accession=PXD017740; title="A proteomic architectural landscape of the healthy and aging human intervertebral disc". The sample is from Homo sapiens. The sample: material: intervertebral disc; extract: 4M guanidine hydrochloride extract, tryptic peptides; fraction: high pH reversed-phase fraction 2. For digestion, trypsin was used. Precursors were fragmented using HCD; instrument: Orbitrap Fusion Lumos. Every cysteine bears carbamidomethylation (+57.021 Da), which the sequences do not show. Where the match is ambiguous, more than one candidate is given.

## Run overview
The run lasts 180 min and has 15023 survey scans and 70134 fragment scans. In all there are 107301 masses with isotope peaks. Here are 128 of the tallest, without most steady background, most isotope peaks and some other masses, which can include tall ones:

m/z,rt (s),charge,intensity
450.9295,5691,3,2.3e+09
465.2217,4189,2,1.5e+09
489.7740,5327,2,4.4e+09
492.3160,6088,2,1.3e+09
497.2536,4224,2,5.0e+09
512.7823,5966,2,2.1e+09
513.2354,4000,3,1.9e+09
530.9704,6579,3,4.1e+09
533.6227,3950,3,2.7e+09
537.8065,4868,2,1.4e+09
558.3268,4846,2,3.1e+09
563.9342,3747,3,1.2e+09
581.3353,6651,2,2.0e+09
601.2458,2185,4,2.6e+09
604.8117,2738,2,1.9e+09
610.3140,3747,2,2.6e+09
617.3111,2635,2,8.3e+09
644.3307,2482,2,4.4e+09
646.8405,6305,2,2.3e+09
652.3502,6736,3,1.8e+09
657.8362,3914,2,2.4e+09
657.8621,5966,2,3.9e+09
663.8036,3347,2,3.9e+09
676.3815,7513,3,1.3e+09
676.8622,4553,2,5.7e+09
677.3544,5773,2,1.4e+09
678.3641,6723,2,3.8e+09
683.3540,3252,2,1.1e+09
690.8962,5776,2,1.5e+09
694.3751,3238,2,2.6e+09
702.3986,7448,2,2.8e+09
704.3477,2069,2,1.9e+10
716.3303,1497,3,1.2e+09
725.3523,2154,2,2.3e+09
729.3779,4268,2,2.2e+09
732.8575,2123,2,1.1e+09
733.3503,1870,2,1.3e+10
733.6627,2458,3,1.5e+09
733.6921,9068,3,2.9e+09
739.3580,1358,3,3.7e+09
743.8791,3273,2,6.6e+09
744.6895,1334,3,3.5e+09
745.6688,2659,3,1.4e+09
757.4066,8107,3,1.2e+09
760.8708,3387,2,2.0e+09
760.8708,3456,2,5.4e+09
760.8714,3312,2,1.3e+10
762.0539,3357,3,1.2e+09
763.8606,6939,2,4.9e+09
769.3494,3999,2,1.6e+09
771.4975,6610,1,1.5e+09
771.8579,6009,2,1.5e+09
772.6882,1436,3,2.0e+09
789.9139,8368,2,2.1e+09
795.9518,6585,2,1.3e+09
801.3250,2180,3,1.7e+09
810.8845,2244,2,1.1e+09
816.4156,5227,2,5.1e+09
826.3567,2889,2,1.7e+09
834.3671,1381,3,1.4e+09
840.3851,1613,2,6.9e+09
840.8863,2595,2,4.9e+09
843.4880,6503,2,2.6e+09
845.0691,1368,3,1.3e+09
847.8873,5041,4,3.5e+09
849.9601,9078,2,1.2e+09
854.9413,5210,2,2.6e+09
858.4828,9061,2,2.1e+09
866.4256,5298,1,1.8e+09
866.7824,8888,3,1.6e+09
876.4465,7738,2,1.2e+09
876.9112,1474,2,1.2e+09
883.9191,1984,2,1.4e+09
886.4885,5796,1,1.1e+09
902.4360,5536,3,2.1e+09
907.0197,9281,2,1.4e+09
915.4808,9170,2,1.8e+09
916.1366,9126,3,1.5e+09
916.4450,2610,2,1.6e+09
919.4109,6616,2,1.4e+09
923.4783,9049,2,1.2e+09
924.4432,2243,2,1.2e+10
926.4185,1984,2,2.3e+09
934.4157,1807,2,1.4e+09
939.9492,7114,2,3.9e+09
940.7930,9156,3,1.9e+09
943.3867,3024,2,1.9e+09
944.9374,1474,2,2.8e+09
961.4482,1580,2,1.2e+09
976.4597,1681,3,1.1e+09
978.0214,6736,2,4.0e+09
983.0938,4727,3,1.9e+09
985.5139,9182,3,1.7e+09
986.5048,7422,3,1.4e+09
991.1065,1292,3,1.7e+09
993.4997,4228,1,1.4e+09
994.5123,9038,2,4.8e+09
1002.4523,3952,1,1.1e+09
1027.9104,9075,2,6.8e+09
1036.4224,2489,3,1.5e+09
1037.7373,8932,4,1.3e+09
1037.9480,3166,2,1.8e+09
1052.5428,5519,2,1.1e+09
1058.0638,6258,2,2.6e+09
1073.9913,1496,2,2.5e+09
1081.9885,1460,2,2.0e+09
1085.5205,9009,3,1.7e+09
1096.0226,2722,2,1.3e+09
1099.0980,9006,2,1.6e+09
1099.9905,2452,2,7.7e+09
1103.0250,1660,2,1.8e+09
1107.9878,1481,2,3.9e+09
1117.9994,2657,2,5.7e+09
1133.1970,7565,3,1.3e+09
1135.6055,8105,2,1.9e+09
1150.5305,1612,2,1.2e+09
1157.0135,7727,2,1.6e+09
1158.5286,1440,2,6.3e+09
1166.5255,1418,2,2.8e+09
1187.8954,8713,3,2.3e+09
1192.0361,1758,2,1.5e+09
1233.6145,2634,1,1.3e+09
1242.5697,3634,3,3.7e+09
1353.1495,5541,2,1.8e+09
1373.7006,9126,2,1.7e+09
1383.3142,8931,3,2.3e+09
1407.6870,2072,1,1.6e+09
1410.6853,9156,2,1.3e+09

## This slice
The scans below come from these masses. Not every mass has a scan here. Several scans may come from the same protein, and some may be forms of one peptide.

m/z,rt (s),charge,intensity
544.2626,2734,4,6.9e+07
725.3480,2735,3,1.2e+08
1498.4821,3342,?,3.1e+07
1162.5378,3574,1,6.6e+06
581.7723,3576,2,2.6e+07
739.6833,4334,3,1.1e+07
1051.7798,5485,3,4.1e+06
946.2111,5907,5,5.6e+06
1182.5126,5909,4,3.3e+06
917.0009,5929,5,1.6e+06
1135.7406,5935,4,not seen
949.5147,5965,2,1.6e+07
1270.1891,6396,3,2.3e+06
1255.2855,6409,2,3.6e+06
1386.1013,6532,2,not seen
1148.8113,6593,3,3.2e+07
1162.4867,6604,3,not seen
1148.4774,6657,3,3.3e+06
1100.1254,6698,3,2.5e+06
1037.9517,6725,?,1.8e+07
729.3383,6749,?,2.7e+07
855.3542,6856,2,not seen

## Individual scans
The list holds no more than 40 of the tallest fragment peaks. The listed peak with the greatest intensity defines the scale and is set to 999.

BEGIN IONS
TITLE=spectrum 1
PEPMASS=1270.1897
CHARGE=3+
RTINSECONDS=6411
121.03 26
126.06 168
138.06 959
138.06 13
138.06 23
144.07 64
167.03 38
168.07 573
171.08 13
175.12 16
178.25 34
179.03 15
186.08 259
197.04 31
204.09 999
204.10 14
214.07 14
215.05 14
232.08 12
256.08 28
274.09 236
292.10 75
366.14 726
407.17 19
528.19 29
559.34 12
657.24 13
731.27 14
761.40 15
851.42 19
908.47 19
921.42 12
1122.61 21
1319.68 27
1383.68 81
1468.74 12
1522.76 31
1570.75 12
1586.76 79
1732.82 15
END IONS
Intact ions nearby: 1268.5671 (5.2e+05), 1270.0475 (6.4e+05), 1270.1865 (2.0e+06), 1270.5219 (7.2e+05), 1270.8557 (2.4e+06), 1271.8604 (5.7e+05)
Fragment annotation: 559.34 (y5), 761.40 (y7 +SD), 908.47 (y8 +F), 1122.61 (y10 +TL), 921.42 (b8-NH3), 138.06 (ox HexNAc fragment), 144.07 (ox HexNAc fragment), 168.07 (ox HexNAc-2H2O), 186.08 (ox HexNAc-H2O), 204.09 (ox HexNAc), 274.09 (ox NeuAc-H2O), 292.10 (ox NeuAc), 366.14 (ox HexHexNAc), 528.19 (ox Hex2HexNAc), 657.24 (ox HexHexNAcNeuAc), 1383.68 (Y0), 1586.76 (Y1), 1732.82 (Y1+Fuc)
ID: N[Glycan:HexNAc5Hex6Fuc1NeuAc1]M[Oxidation]TLFSDLVAEK
Certainty: 90%
Could also be: nothing close
Protein: Collagen alpha-2(VI) chain (COL6A2, P12110)

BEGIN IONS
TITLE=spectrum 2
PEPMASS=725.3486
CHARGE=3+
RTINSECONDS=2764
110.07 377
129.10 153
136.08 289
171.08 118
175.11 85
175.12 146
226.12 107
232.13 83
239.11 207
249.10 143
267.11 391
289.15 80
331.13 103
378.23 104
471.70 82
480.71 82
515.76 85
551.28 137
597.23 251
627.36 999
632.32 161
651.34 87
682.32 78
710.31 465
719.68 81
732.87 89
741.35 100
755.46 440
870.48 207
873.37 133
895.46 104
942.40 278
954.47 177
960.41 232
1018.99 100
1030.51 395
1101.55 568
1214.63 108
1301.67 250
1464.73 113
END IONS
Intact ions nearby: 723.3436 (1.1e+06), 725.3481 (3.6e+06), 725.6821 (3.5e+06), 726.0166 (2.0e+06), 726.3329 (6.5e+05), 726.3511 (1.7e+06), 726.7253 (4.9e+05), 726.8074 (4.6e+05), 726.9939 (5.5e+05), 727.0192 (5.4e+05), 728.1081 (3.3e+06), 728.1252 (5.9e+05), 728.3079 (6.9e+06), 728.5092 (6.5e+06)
Fragment annotation: 175.12 (y1 +R), 627.36 (y5), 755.46 (y6 +K), 378.23 (y6++), 870.48 (y7 +D), 1030.51 (y8 +C), 515.76 (y8++), 1101.55 (y9 +A), 551.28 (y9++), 1214.63 (y10 +I), 1301.67 (y11 +S), 651.34 (y11++), 1464.73 (y12 +Y), 732.87 (y12++), 954.47 (y16++), 1018.99 (y17++ +E), 267.11 (b2 +HE), 597.23 (b5 +SEN), 710.31 (b6 +L), 873.37 (b7 +Y), 960.41 (b8 +S), 480.71 (b8++), 249.10 (b2-H2O), 942.40 (b8-H2O), 471.70 (b8-H2O++), 239.11 (a2), 682.32 (a6), 719.68 (parent-NH3+++), 226.12 (internal PQ), 331.13 (internal SEN), 110.07 (imm(H)), 136.08 (imm(Y))
ID: HESENLYSIACDKPQQVR
Certainty: 99%
Could also be: nothing close
Protein: Collagen alpha-2(VI) chain (COL6A2, P12110)

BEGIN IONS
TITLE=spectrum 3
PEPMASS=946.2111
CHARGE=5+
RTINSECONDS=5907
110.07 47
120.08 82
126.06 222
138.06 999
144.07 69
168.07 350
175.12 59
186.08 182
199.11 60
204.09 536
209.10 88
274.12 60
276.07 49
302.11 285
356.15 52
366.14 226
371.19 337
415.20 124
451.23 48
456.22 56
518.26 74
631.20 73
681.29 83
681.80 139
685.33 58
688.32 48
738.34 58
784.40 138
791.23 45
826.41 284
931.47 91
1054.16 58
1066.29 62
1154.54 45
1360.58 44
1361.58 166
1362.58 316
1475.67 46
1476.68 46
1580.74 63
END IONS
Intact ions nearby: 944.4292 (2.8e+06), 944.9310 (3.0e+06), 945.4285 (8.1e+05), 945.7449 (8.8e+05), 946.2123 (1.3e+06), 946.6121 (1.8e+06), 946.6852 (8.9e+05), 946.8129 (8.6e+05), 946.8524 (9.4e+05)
Fragment annotation: 175.12 (y1 +R), 688.32 (y6), 1154.54 (y10), 209.10 (b2 +HA), 451.23 (b4 +EL), 685.33 (b6 +SF), 784.40 (b7 +V), 931.47 (b8 +F), 138.06 (ox HexNAc fragment), 144.07 (ox HexNAc fragment), 168.07 (ox HexNAc-2H2O), 186.08 (ox HexNAc-H2O), 204.09 (ox HexNAc), 366.14 (ox HexHexNAc), 738.34 (Y4^5), 1054.16 (Y1+++), 1580.74 (Y1++), 110.07 (imm(H)), 120.08 (imm(F))
ID: HAELSFVFLTDGVTGNDSLHESAHSMR, glycosylated (about 1769 Da of glycan, composition uncertain), taking the precursor as the M+1 isotope peak
Certainty: 90%
Could also be: nothing close
Protein: Collagen alpha-2(VI) chain (COL6A2, P12110)

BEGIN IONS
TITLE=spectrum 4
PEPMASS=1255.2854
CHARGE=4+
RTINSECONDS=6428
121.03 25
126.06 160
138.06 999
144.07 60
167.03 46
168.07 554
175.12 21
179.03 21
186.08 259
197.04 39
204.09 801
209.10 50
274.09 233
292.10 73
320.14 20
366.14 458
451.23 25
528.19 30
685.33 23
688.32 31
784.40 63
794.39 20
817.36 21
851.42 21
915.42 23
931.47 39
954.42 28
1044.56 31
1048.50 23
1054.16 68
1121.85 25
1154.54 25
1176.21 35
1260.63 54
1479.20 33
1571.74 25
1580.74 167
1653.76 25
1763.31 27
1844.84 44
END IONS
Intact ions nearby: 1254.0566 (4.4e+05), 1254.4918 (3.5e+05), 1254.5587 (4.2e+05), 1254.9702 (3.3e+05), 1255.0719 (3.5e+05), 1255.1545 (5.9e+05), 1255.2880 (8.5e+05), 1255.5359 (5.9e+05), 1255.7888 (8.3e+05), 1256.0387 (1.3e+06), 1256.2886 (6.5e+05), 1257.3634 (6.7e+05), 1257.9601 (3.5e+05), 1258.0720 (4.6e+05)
Fragment annotation: 175.12 (y1 +R), 688.32 (y6), 817.36 (y7 +E), 954.42 (y8 +H), 1154.54 (y10 +SL), 209.10 (b2 +HA), 451.23 (b4 +EL), 685.33 (b6 +SF), 784.40 (b7 +V), 931.47 (b8 +F), 1044.56 (b9 +L), 1260.63 (b11 +TD), 320.14 (b3-H2O), 138.06 (ox HexNAc fragment), 144.07 (ox HexNAc fragment), 168.07 (ox HexNAc-2H2O), 186.08 (ox HexNAc-H2O), 204.09 (ox HexNAc), 274.09 (ox NeuAc-H2O), 292.10 (ox NeuAc), 366.14 (ox HexHexNAc), 528.19 (ox Hex2HexNAc), 1054.16 (Y1+++), 1121.85 (Y2+++), 1479.20 (Y0++), 1580.74 (Y1++), 1653.76 (Y1+Fuc++), 1763.31 (Y3++)
ID: HAELSFVFLTDGVTGN[Glycan:HexNAc4Hex5Fuc1NeuAc1]DSLHESAHSMR selected as M+1
Certainty: 90%
Could also be: nothing close
Protein: Collagen alpha-2(VI) chain (COL6A2, P12110)

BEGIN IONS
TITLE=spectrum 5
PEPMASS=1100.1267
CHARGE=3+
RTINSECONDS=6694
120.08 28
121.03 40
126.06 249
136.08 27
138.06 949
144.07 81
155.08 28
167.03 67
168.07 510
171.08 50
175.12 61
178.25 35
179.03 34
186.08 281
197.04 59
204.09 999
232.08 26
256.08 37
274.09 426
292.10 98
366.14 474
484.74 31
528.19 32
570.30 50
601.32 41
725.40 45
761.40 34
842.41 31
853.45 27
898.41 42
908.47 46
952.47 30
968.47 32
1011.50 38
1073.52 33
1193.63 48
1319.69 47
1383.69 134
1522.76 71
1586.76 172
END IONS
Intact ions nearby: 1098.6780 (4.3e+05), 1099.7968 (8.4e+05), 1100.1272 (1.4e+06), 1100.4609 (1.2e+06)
Fragment annotation: none made
ID: not identified

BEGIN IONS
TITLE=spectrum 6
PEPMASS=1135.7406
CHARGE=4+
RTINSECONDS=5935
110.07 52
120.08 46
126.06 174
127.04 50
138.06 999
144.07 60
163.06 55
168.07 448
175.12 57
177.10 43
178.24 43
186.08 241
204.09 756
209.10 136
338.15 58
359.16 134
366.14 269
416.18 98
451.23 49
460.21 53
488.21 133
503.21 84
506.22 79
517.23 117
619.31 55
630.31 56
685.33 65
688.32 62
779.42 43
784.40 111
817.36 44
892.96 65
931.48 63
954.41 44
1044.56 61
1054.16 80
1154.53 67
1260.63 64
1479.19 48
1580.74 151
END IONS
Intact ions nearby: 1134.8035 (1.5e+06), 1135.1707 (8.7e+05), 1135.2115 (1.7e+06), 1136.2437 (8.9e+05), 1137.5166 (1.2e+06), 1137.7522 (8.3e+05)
Fragment annotation: 175.12 (y1 +R), 688.32 (y6), 817.36 (y7 +E), 1154.53 (y10 +SLH), 209.10 (b2 +HA), 338.15 (b3 +E), 451.23 (b4 +L), 685.33 (b6 +SF), 784.40 (b7 +V), 931.48 (b8 +F), 1044.56 (b9 +L), 1260.63 (b11 +TD), 138.06 (ox HexNAc fragment), 144.07 (ox HexNAc fragment), 168.07 (ox HexNAc-2H2O), 186.08 (ox HexNAc-H2O), 204.09 (ox HexNAc), 366.14 (ox HexHexNAc), 1054.16 (Y1+++), 1479.19 (Y0++), 1580.74 (Y1++), 110.07 (imm(H)), 120.08 (imm(F))
ID: HAELSFVFLTDGVTGN[Glycan:HexNAc3Hex6]DSLHESAHSMR selected as M+1
Certainty: 90%
Could also be: nothing close
Protein: Collagen alpha-2(VI) chain (COL6A2, P12110)

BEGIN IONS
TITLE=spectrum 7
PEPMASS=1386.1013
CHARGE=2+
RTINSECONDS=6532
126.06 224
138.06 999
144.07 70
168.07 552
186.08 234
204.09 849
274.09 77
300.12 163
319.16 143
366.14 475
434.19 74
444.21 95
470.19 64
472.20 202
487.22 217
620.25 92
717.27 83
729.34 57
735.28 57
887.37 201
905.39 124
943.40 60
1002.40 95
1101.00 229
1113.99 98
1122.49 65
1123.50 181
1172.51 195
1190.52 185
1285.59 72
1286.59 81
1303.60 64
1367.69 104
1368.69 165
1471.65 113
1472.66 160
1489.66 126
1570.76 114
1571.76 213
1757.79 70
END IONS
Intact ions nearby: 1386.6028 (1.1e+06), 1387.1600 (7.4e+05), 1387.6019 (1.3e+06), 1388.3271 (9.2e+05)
Fragment annotation: none made
ID: no confident match

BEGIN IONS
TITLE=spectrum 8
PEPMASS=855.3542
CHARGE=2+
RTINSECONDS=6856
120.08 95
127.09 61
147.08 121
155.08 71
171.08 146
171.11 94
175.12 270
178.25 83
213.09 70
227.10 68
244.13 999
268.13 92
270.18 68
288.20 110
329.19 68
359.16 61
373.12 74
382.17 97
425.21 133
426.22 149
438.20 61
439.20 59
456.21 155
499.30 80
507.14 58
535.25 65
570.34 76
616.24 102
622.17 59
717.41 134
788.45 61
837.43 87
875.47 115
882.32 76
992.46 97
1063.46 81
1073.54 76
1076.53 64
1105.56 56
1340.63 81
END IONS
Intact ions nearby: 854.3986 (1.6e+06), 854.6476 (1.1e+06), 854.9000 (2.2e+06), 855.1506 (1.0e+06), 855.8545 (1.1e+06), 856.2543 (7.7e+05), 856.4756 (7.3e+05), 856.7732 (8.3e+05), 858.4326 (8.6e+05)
Fragment annotation: 147.08 (y1 +Q), 244.13 (y2 +P), 359.16 (y3 +D), 456.21 (y4 +P), 616.24 (y5 +C), 882.32 (b7), 227.10 (y2-NH3), 438.20 (y4-H2O), 373.12 (internal CPD), 507.14 (internal DDM[Oxidation]E), 120.08 (imm(F))
ID: FIDDM[Oxidation]EDVLCPDPQ
Certainty: 90%
Could also be: nothing close
Protein: Collagen alpha-2(VI) chain (COL6A2, P12110)

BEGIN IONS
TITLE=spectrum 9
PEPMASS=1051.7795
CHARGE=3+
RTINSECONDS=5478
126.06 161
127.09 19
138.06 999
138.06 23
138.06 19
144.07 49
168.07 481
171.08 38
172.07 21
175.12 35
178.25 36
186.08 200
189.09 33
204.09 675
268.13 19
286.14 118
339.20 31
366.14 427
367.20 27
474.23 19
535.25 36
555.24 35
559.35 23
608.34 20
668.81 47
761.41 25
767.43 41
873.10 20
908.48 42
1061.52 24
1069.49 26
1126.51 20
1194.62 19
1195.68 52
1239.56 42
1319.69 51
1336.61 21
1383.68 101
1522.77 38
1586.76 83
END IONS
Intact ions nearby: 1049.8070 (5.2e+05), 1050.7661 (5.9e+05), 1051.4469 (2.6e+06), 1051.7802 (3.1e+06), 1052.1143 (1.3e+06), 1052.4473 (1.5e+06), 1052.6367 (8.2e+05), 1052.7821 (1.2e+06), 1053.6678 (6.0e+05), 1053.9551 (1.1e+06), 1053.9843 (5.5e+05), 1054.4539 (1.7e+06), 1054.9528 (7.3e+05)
Fragment annotation: 559.35 (y5), 761.41 (y7 +SD), 908.48 (y8 +F), 138.06 (ox HexNAc fragment), 144.07 (ox HexNAc fragment), 168.07 (ox HexNAc-2H2O), 186.08 (ox HexNAc-H2O), 204.09 (ox HexNAc), 366.14 (ox HexHexNAc), 1383.68 (Y0), 1586.76 (Y1)
ID: N[Glycan:HexNAc4Hex5Fuc1]M[Oxidation]TLFSDLVAEK selected as M+1
Certainty: 90%
Could also be: nothing close
Protein: Collagen alpha-2(VI) chain (COL6A2, P12110)

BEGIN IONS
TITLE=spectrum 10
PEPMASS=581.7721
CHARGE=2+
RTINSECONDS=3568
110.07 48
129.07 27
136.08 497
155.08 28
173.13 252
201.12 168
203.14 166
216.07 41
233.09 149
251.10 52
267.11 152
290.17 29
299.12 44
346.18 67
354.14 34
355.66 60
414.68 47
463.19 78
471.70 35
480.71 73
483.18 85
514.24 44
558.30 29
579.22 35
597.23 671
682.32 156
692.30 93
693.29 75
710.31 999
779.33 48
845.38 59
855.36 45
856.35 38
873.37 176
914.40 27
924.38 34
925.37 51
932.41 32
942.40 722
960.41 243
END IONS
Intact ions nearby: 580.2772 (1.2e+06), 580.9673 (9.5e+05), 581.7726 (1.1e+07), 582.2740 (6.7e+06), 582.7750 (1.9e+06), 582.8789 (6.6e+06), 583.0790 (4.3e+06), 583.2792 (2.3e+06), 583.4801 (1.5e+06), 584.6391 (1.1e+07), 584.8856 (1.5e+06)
Against scan 2, this peptide measures about 1011.49 Da lighter. Shared peaks include scan 2's b2, b5, b6, b7, b8 and b8++. Moved by the same mass: scan 2's y10 to 203.14 (y2 here), y11 to 290.17 (y3 here).
Fragment annotation: 203.14 (y2 +IA), 290.17 (y3 +S), 267.11 (b2 +HE), 354.14 (b3 +S), 483.18 (b4 +E), 597.23 (b5 +N), 299.12 (b5++), 710.31 (b6 +L), 355.66 (b6++), 873.37 (b7 +Y), 960.41 (b8 +S), 480.71 (b8++), 579.22 (b5-H2O), 692.30 (b6-H2O), 693.29 (b6-NH3), 855.36 (b7-H2O), 856.35 (b7-NH3), 942.40 (b8-H2O), 471.70 (b8-H2O++), 682.32 (a6), 845.38 (a7), 932.41 (a8), 173.13 (internal SI-CO), 201.12 (internal SI), 233.09 (internal YS-H2O), 251.10 (internal YS), 110.07 (imm(H)), 136.08 (imm(Y))
ID: HESENLYSIA
Certainty: 99%
Could also be: nothing close
Protein: Collagen alpha-2(VI) chain (COL6A2, P12110)

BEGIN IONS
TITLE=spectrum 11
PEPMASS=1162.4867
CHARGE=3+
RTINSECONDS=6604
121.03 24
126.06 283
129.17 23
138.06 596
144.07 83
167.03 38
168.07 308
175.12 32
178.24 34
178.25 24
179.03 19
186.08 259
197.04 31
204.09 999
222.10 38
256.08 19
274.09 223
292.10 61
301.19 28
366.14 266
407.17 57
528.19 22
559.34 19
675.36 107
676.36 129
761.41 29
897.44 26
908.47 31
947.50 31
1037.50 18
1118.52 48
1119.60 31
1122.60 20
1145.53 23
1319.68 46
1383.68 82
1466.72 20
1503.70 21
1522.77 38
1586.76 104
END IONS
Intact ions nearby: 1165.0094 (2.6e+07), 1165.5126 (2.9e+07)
Fragment annotation: 559.34 (y5), 761.41 (y7 +SD), 908.47 (y8 +F), 1122.60 (y10 +TL), 1037.50 (b9), 138.06 (ox HexNAc fragment), 144.07 (ox HexNAc fragment), 168.07 (ox HexNAc-2H2O), 186.08 (ox HexNAc-H2O), 204.09 (ox HexNAc), 366.14 (ox HexHexNAc), 528.19 (ox Hex2HexNAc), 1383.68 (Y0), 1586.76 (Y1)
ID: NM[Oxidation]TLFSDLVAEK plus an N-glycan near 2102 Da; its composition is open
Certainty: 90%
Could also be: nothing close
Protein: Collagen alpha-2(VI) chain (COL6A2, P12110)

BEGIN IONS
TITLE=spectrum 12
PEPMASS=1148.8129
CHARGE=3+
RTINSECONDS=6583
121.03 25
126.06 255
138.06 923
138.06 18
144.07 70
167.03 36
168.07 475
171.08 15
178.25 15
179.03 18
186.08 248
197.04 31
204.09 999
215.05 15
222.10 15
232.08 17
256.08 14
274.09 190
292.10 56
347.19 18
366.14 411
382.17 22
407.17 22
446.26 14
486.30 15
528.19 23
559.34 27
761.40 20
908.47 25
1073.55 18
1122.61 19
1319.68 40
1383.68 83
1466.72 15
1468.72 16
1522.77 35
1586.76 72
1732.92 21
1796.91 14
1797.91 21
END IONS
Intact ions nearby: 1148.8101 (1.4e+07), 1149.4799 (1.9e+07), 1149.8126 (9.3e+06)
Fragment annotation: 347.19 (y3 +AEK), 446.26 (y4 +V), 559.34 (y5 +L), 761.40 (y7 +SD), 908.47 (y8 +F), 1122.61 (y10 +TL), 138.06 (ox HexNAc fragment), 144.07 (ox HexNAc fragment), 168.07 (ox HexNAc-2H2O), 186.08 (ox HexNAc-H2O), 204.09 (ox HexNAc), 366.14 (ox HexHexNAc), 528.19 (ox Hex2HexNAc), 1383.68 (Y0), 1586.76 (Y1)
ID: NM[Oxidation]TLFSDLVAEK with an N-glycan of about 2061 Da, composition not settled
Certainty: 90%
Could also be: nothing close
Protein: Collagen alpha-2(VI) chain (COL6A2, P12110)

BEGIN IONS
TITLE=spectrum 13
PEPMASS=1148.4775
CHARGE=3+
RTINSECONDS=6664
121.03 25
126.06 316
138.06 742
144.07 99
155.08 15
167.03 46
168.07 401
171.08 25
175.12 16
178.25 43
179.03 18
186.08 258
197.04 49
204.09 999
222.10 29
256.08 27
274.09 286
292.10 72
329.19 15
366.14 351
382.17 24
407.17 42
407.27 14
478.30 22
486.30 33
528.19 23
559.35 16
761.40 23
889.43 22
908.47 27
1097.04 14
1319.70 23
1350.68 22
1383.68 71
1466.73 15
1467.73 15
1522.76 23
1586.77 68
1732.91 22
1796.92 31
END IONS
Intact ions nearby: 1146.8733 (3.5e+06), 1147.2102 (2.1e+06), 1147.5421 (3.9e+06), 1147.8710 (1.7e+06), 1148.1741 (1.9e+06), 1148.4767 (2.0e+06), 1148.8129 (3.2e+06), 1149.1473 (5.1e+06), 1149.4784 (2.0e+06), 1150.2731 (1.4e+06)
Fragment annotation: 559.35 (y5), 761.40 (y7 +SD), 908.47 (y8 +F), 138.06 (ox HexNAc fragment), 144.07 (ox HexNAc fragment), 168.07 (ox HexNAc-2H2O), 186.08 (ox HexNAc-H2O), 204.09 (ox HexNAc), 274.09 (ox NeuAc-H2O), 292.10 (ox NeuAc), 366.14 (ox HexHexNAc), 528.19 (ox Hex2HexNAc), 1383.68 (Y0), 1586.77 (Y1)
ID: NM[Oxidation]TLFSDLVAEK carrying about 2060 Da of N-glycan of unsettled composition
Certainty: 90%
Could also be: nothing close
Protein: Collagen alpha-2(VI) chain (COL6A2, P12110)

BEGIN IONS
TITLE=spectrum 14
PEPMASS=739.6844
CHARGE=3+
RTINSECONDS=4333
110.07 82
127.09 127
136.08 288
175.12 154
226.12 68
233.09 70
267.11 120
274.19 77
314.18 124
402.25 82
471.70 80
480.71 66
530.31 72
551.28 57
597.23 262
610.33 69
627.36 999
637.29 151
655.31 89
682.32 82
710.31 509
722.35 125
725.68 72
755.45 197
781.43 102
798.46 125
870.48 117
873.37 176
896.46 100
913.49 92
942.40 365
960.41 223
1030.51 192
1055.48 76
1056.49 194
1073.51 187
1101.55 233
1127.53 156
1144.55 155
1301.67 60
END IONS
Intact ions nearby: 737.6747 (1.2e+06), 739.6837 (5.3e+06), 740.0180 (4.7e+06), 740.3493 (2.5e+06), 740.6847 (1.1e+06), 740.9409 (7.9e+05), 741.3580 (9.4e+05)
Fragment annotation: none made
ID: unknown

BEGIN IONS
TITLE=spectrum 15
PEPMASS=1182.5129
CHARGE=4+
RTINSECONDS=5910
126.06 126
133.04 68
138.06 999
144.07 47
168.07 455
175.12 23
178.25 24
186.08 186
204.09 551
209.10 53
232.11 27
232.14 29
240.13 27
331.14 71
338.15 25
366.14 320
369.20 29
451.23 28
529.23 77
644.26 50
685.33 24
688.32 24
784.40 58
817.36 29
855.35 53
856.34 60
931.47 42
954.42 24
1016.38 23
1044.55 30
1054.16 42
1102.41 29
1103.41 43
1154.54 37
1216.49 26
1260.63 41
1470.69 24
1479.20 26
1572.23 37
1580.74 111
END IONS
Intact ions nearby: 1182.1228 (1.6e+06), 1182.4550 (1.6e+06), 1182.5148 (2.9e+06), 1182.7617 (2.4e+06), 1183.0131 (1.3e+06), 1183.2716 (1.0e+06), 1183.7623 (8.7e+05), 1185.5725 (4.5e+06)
Fragment annotation: 175.12 (y1 +R), 688.32 (y6), 817.36 (y7 +E), 954.42 (y8 +H), 1154.54 (y10 +SL), 209.10 (b2 +HA), 338.15 (b3 +E), 451.23 (b4 +L), 685.33 (b6 +SF), 784.40 (b7 +V), 931.47 (b8 +F), 1044.55 (b9 +L), 1260.63 (b11 +TD), 138.06 (ox HexNAc fragment), 144.07 (ox HexNAc fragment), 168.07 (ox HexNAc-2H2O), 186.08 (ox HexNAc-H2O), 204.09 (ox HexNAc), 366.14 (ox HexHexNAc), 1054.16 (Y1+++), 1479.20 (Y0++), 1580.74 (Y1++)
ID: HAELSFVFLTDGVTGNDSLHESAHSMR, glycosylated (about 1769 Da of glycan, composition uncertain), taking the precursor as the M+1 isotope peak
Certainty: 90%
Could also be: nothing close
Protein: Collagen alpha-2(VI) chain (COL6A2, P12110)

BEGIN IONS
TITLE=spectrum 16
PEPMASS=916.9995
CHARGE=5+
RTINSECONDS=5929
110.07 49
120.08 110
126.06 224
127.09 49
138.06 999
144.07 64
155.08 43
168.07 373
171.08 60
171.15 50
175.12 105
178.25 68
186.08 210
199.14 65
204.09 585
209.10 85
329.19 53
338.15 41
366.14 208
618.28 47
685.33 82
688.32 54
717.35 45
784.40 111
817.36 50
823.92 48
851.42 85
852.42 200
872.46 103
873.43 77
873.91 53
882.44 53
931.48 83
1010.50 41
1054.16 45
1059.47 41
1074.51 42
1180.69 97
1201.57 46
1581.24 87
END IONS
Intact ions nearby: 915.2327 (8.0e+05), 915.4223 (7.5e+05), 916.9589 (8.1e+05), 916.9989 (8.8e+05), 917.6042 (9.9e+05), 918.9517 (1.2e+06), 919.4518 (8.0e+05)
Fragment annotation: none made
ID: no peptide assigned

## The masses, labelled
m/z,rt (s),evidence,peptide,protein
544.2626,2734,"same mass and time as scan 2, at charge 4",HESENLYSIACDKPQQVR,COL6A2
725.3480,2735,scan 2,HESENLYSIACDKPQQVR,COL6A2
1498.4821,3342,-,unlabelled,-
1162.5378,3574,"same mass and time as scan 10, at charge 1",HESENLYSIA,COL6A2
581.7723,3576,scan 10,HESENLYSIA,COL6A2
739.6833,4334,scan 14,unlabelled,-
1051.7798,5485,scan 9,N[Glycan:HexNAc4Hex5Fuc1]M[Oxidation]TLFSDLVAEK selected as M+1,COL6A2
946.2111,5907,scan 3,"HAELSFVFLTDGVTGNDSLHESAHSMR with an N-glycan of about 1769 Da, composition not settled, taking the precursor as the M+1 isotope peak",COL6A2
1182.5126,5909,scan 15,"HAELSFVFLTDGVTGNDSLHESAHSMR, glycosylated (about 1769 Da of glycan, composition uncertain), taking the precursor as the M+1 isotope peak",COL6A2
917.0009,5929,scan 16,unlabelled,-
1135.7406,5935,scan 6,HAELSFVFLTDGVTGN[Glycan:HexNAc3Hex6]DSLHESAHSMR selected as M+1,COL6A2
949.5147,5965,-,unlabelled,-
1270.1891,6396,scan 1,N[Glycan:HexNAc5Hex6Fuc1NeuAc1]M[Oxidation]TLFSDLVAEK,COL6A2
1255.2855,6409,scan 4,HAELSFVFLTDGVTGN[Glycan:HexNAc4Hex5Fuc1NeuAc1]DSLHESAHSMR selected as M+1,COL6A2
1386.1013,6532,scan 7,unlabelled,-
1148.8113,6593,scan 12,NM[Oxidation]TLFSDLVAEK plus an N-glycan near 2061 Da; its composition is open,COL6A2
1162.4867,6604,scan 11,NM[Oxidation]TLFSDLVAEK carrying about 2102 Da of N-glycan of unsettled composition,COL6A2
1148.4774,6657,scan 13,NM[Oxidation]TLFSDLVAEK plus an N-glycan near 2060 Da; its composition is open,COL6A2
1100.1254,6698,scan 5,unlabelled,-
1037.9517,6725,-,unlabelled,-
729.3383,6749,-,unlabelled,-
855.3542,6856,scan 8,FIDDM[Oxidation]EDVLCPDPQ,COL6A2

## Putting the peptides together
- Scans 1, 2, 3, 4, 6, 8, 9, 10, 11, 12, 13 and 15: 5 peptides of Collagen alpha-2(VI) chain (COL6A2, P12110). These scans cover residues 767-810 and 939-965 of its 1019 residues.